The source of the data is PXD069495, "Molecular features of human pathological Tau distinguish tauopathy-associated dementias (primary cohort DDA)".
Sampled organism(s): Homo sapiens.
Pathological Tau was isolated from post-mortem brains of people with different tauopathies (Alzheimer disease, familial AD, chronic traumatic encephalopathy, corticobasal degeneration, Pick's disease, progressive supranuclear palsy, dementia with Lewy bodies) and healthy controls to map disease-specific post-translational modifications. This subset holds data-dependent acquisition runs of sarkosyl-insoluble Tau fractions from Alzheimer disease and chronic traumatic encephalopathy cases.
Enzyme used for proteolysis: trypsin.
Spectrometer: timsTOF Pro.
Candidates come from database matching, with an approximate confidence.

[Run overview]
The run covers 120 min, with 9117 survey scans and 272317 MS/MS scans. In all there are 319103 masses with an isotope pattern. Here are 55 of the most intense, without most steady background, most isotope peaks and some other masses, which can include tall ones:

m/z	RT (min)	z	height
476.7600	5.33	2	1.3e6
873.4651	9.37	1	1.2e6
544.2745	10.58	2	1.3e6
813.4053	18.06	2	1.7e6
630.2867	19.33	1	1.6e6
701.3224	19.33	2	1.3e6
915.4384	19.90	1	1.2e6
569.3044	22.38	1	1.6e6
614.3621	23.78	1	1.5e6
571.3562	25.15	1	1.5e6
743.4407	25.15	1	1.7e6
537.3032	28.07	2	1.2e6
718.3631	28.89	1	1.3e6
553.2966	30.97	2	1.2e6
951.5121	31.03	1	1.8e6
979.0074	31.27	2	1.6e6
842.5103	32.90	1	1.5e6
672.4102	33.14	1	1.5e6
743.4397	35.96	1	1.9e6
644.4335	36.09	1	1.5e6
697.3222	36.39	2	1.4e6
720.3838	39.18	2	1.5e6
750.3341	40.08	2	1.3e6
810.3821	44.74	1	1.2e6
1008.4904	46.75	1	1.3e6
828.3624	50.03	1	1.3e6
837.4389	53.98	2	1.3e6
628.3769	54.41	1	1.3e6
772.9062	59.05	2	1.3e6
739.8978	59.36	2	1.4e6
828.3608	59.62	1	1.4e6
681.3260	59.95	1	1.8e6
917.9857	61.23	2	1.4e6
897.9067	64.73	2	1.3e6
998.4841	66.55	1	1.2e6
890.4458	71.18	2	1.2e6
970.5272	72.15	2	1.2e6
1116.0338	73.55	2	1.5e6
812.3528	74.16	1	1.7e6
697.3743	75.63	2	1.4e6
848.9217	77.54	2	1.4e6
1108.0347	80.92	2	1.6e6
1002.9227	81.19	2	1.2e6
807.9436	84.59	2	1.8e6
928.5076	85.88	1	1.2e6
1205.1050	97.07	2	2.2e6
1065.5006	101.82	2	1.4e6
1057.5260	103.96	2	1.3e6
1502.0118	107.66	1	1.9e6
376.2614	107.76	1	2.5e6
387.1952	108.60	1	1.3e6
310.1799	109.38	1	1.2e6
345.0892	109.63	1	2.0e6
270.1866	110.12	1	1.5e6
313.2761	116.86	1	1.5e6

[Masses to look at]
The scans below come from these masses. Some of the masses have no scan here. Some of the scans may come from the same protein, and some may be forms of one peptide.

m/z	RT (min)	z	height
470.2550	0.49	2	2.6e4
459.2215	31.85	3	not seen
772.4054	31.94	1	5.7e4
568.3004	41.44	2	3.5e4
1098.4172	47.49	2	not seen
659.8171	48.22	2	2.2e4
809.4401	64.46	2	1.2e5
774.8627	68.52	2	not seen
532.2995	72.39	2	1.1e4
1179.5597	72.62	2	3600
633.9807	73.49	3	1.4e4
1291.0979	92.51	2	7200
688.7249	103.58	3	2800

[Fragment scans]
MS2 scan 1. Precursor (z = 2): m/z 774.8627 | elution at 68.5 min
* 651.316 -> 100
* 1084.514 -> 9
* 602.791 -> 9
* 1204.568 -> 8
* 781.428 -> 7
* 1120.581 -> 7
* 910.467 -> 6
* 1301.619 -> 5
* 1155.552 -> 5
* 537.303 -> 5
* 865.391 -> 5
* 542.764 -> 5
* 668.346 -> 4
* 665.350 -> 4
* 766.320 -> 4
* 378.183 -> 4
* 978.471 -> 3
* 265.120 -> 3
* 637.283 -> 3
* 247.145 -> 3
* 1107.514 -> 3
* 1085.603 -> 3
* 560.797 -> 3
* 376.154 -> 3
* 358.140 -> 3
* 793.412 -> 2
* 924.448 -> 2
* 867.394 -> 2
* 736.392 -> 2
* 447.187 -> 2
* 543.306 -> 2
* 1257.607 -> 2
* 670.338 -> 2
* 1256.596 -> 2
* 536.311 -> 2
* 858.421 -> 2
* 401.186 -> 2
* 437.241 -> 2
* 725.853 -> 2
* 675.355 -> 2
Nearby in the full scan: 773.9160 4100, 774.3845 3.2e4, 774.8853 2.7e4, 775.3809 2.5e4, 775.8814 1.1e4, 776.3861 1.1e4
ID: EYTAC(+71.04)ELMNIYK (firm)
Source protein: Phenylalanine--tRNA ligase beta subunit (FARSB, Q9NSD9)
Fragment matches: 265.120 is a2; 376.154 is b3-H2O; 447.187 is b4-H2O; 537.303 is y4; 542.764 is y8++; 651.316 is y5-NH3; 668.346 is y5; 781.428 is y6; 910.467 is y7; 1084.514 is y8; 1155.552 is y9; 1256.596 is y10; 1257.607 is y10 M+1
Probable co-eluting peptide: VFPPEIVEQMGC(+71.04)K (2+, m/z 774.39): 247.145 is b2; 378.183 is y3; 637.283 is y5; 766.320 is y6; 865.391 is y7; 978.471 is y8; 1107.514 is y9; 1204.568 is y10; 1301.619 is y11

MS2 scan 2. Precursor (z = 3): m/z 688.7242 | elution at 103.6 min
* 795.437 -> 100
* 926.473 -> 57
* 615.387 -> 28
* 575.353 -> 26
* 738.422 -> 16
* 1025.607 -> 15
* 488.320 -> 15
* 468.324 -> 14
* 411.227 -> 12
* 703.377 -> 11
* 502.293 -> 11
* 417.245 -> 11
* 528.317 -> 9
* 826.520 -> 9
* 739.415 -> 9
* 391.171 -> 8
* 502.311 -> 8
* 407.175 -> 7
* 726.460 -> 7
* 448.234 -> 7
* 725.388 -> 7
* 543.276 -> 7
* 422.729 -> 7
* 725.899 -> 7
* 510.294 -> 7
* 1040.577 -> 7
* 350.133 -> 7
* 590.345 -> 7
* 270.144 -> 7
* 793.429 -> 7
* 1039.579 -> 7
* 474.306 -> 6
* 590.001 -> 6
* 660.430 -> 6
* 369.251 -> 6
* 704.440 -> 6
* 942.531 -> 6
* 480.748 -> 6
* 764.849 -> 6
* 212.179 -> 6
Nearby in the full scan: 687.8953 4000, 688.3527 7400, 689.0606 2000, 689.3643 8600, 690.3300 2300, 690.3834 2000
ID: VVIGFVPLAEIMGYSTVLR (good)
Source protein: Ribosome-releasing factor 2, mitochondrial (GFM2, Q969S9)
Fragment matches: 369.251 is b4; 411.227 is int(PLAE); 488.320 is y4; 575.353 is y5; 615.387 is b6; 725.388 is y13++; 738.422 is y6; 795.437 is y7; 926.473 is y8; 1025.607 is b10

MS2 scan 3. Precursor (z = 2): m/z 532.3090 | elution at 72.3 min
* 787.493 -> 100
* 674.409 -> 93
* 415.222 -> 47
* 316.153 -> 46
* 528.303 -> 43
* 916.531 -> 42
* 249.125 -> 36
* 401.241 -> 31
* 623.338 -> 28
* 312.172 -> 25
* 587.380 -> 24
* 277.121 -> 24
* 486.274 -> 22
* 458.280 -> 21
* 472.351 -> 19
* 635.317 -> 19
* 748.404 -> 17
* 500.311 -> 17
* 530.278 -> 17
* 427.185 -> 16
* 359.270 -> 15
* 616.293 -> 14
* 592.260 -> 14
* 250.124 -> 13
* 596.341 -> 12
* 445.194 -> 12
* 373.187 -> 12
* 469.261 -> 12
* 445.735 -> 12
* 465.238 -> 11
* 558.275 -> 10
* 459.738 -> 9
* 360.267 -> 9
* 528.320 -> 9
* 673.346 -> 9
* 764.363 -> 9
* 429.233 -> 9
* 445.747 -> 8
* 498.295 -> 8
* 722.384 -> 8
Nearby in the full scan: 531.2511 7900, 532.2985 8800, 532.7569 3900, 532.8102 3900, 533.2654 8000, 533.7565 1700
ID: FEISDIVIK (firm)
Source protein: Phenylalanine--tRNA ligase beta subunit (FARSB, Q9NSD9)
Fragment matches: 249.125 is a2; 277.121 is b2; 316.153 is int(ISD); 359.270 is y3; 415.222 is int(SDIV); 429.233 is int(ISDI); 445.194 is int(EISD); 472.351 is y4; 587.380 is y5; 592.260 is b5; 674.409 is y6; 787.493 is y7; 916.531 is y8

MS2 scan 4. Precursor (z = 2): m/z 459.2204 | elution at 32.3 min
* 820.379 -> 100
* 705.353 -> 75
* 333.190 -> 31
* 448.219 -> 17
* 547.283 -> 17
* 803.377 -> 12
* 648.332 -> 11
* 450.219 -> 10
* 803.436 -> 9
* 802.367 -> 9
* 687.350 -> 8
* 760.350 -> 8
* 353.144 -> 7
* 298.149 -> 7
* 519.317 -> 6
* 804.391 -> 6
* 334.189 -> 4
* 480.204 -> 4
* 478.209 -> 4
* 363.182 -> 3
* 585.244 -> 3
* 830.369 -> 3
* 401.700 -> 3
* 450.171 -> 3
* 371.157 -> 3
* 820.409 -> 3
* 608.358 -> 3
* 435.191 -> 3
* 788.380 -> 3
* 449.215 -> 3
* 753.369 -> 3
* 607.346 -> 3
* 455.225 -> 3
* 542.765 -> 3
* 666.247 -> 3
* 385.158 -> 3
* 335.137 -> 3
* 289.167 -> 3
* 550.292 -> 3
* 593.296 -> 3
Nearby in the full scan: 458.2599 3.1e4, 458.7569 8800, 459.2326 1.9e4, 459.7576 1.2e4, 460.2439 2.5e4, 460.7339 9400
ID: PDGTVDGTR (firm)
Source protein: Fibroblast growth factor 1 (FGF1, P05230)
Fragment matches: 333.190 is y3; 353.144 is b4-H2O; 371.157 is b4; 448.219 is y4; 450.219 is prec-H2O++; 547.283 is y5; 585.244 is b6; 648.332 is y6; 687.350 is y7-H2O; 705.353 is y7; 802.367 is y8-H2O; 820.379 is y8

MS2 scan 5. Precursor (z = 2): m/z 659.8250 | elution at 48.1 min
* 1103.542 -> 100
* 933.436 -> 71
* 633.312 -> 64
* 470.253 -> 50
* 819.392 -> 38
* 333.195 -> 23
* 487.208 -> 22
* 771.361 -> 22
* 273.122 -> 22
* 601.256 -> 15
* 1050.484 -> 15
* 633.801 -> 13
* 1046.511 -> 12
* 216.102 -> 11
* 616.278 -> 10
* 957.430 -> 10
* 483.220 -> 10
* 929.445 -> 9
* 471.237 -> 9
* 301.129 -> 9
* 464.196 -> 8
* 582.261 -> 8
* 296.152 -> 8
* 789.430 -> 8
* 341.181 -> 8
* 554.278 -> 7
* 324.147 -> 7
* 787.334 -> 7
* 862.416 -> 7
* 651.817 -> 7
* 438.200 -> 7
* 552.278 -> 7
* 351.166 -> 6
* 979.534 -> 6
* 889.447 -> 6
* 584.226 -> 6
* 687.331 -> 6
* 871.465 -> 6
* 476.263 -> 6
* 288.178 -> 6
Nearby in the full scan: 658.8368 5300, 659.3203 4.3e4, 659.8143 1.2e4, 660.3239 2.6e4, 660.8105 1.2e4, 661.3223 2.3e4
ID: unidentified

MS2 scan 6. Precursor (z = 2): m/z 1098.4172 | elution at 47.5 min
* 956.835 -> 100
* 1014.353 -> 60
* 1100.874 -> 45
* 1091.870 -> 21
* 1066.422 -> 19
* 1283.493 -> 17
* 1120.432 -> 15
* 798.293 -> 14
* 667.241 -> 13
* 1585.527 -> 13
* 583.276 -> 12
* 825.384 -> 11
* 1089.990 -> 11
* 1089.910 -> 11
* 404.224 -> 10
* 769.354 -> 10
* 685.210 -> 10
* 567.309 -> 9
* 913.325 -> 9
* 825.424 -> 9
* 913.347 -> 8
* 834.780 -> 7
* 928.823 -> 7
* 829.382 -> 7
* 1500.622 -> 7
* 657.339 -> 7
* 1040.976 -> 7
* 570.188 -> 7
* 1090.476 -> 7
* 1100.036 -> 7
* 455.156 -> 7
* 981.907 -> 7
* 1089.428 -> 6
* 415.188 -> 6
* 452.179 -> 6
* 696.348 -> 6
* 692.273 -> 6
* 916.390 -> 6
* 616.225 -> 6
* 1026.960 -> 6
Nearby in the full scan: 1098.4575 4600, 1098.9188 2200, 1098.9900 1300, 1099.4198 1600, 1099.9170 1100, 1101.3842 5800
ID: SM(+15.99)GYDDLDYGMM(+31.99)SDYGTAR (speculative); or SM(+15.99)GYDDLDYGM(+31.99)MSDYGTAR (speculative)
The fragments leave the site open.
Source protein: Catenin delta-1 (CTNND1, O60716), if the peptide is right
Fragment matches (best match): 404.224 is y4; 455.156 is b4; 570.188 is b5; 685.210 is b6; 769.354 is y7; 798.293 is b7; 913.325 is b8; 1089.428 is prec-H2O++; 1089.910 is prec-NH3++; 1120.432 is y10; 1283.493 is y11

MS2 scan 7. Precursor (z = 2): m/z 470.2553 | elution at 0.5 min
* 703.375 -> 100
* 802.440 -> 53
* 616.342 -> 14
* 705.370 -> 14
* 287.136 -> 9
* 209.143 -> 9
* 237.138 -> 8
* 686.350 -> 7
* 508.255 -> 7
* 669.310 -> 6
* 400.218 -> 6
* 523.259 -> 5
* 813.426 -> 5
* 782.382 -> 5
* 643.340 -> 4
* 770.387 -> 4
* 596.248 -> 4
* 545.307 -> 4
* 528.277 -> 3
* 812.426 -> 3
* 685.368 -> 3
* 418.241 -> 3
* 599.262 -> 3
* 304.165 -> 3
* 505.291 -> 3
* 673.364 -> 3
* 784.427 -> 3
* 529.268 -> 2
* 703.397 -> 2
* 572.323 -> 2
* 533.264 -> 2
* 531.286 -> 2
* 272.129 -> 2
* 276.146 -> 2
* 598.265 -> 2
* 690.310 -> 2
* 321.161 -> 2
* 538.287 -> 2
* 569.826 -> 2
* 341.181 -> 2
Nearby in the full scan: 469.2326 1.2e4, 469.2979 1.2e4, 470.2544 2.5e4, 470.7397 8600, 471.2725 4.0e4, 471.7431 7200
ID: HVSAQLER (firm)
Source protein: Catenin delta-1 (CTNND1, O60716)
Fragment matches: 209.143 is a2; 237.138 is b2; 287.136 is y2-NH3; 304.165 is y2; 400.218 is y3-NH3; 523.259 is b5; 528.277 is y4-NH3; 545.307 is y4; 616.342 is y5; 685.368 is y6-H2O; 686.350 is y6-NH3; 703.375 is y6; 784.427 is y7-H2O; 802.440 is y7

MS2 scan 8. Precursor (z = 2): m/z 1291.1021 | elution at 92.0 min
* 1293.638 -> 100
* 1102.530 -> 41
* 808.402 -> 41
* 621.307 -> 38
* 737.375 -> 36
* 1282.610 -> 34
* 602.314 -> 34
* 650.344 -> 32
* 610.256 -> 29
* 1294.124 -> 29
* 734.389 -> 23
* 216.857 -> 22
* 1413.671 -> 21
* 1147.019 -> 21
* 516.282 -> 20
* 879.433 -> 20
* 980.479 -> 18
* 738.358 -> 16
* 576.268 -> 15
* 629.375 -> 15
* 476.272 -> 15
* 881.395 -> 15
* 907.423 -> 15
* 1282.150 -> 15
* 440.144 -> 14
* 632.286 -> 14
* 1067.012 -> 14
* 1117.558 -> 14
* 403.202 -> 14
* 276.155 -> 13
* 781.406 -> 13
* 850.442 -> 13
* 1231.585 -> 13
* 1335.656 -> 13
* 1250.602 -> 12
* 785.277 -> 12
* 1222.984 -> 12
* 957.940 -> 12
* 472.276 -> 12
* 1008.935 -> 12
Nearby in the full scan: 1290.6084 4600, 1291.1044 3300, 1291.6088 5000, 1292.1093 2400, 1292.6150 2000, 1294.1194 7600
ID: LC(+71.04)YVALDFEQEM(+15.99)ATAASSSSLEK selected as M+1 (good)
Source protein: Actin, cytoplasmic 2 (ACTG1, P63261) (or a close relative)
Fragment matches: 276.155 is y2; 476.272 is y4; 621.307 is b5; 650.344 is y6; 734.389 is b6; 737.375 is y7; 808.402 is y8; 879.433 is y9; 980.479 is y10; 1147.019 is y21++

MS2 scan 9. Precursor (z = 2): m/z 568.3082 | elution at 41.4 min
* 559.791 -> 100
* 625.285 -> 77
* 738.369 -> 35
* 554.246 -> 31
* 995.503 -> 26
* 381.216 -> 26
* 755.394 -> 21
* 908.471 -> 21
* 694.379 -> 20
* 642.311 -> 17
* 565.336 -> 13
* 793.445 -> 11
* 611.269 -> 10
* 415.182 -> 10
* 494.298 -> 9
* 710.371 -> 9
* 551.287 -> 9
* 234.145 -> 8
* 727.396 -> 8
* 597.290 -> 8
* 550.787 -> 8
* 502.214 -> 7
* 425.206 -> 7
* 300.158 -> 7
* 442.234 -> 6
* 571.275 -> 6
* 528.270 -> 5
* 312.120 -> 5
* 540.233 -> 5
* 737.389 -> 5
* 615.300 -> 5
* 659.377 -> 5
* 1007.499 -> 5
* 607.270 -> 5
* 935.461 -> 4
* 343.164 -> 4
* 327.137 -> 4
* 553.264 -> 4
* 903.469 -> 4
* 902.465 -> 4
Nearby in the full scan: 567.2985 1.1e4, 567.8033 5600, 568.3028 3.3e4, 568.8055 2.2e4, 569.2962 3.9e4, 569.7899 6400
ID: KSDVET(-18.01)IFSK (speculative); or KS(-18.01)DVETIFSK (speculative); or KSD(-18.01)VETIFSK (speculative); or KSDVE(-18.01)TIFSK (speculative)
The fragments leave the site open.
Source protein: RNA-binding protein Raly (RALY, Q9UKM9), if the peptide is right
Fragment matches (best match): 234.145 is y2; 381.216 is y3; 494.298 is y4; 559.791 is prec-NH3++; 625.285 is b6-NH3; 642.311 is b6; 727.396 is a7; 737.389 is b7-H2O; 738.369 is b7-NH3; 755.394 is b7; 902.465 is b8; 903.469 is b8 M+1; 1007.499 is y9

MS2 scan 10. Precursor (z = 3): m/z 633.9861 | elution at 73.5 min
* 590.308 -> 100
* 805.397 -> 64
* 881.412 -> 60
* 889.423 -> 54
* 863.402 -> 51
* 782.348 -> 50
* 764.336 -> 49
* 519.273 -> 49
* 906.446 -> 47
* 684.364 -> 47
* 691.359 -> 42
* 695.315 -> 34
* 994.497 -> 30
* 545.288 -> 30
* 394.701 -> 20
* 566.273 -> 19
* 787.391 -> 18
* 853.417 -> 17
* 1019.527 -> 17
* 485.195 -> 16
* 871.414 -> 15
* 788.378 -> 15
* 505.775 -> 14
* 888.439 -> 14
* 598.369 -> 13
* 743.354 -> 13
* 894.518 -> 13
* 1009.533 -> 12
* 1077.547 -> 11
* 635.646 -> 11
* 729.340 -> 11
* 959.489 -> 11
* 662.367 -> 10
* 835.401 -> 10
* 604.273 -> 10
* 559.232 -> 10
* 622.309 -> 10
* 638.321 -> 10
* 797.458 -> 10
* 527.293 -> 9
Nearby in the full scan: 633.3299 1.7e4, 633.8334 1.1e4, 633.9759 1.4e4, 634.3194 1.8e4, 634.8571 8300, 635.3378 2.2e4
ID: HIEWESVLTNTAGC(+71.04)LR (firm)
Source protein: Catenin delta-1 (CTNND1, O60716)
Fragment matches: 519.273 is y4; 566.273 is b4; 590.308 is y5; 691.359 is y6; 695.315 is b5; 764.336 is b6-H2O; 782.348 is b6; 787.391 is y7-H2O; 788.378 is y7-NH3; 805.397 is y7; 853.417 is a7; 881.412 is b7; 888.439 is y8-H2O; 889.423 is y8-NH3; 906.446 is y8; 994.497 is b8; 1019.527 is y9; 1077.547 is b9-H2O

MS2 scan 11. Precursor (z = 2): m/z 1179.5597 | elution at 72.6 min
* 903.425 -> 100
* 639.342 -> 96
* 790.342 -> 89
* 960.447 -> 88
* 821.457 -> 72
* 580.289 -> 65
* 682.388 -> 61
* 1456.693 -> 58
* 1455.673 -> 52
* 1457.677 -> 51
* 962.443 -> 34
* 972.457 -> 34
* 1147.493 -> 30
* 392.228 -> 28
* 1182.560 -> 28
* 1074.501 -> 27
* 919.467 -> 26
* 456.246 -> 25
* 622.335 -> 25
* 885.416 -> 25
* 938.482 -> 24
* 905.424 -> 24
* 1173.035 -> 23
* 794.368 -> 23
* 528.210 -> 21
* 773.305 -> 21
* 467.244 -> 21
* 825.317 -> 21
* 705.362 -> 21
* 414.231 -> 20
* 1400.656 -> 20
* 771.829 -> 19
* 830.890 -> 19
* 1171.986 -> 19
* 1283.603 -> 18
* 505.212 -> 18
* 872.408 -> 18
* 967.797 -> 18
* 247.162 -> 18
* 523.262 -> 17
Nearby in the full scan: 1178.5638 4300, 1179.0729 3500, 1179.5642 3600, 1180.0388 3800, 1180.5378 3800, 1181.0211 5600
ID: QPALSAAC(+47.98)LGPEVTTQYGGQYR (tentative)
Source protein: Acylamino-acid-releasing enzyme (APEH, P13798), if the peptide is right
Fragment matches: 392.228 is b4-H2O; 523.262 is y4; 580.289 is y5; 639.342 is b7; 773.305 is b8-NH3; 790.342 is b8; 885.416 is b9-H2O; 903.425 is b9; 960.447 is b10; 972.457 is y8; 1283.603 is y11-H2O; 1455.673 is y13

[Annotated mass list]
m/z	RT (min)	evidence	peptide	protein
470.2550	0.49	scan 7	HVSAQLER	CTNND1
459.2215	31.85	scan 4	PDGTVDGTR	FGF1
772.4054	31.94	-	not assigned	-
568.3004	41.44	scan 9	KSDVET(-18.01)IFSK (only a guess)	RALY, if the peptide is right
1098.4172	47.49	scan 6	SM(+15.99)GYDDLDYGMM(+31.99)SDYGTAR (only a guess)	CTNND1, if the peptide is right
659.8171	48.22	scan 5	not assigned	-
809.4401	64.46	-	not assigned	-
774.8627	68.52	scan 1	EYTAC(+71.04)ELMNIYK	FARSB
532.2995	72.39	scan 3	FEISDIVIK	FARSB
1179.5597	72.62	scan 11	QPALSAAC(+47.98)LGPEVTTQYGGQYR (only a guess)	APEH, if the peptide is right
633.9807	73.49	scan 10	HIEWESVLTNTAGC(+71.04)LR	CTNND1
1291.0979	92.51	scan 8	LC(+71.04)YVALDFEQEM(+15.99)ATAASSSSLEK selected as M+1	ACTG1 (or a close relative)
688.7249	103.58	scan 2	VVIGFVPLAEIMGYSTVLR	GFM2

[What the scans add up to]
- Scans 1 and 3: 2 peptides of Phenylalanine--tRNA ligase beta subunit (FARSB, Q9NSD9). These scans cover residues 191-202 and 475-483 of its 589 residues.
- Scans 7 and 10: 2 peptides of Catenin delta-1 (CTNND1, O60716). These scans cover residues 36-43 and 520-535 of its 968 residues. Scan 6 may belong here too.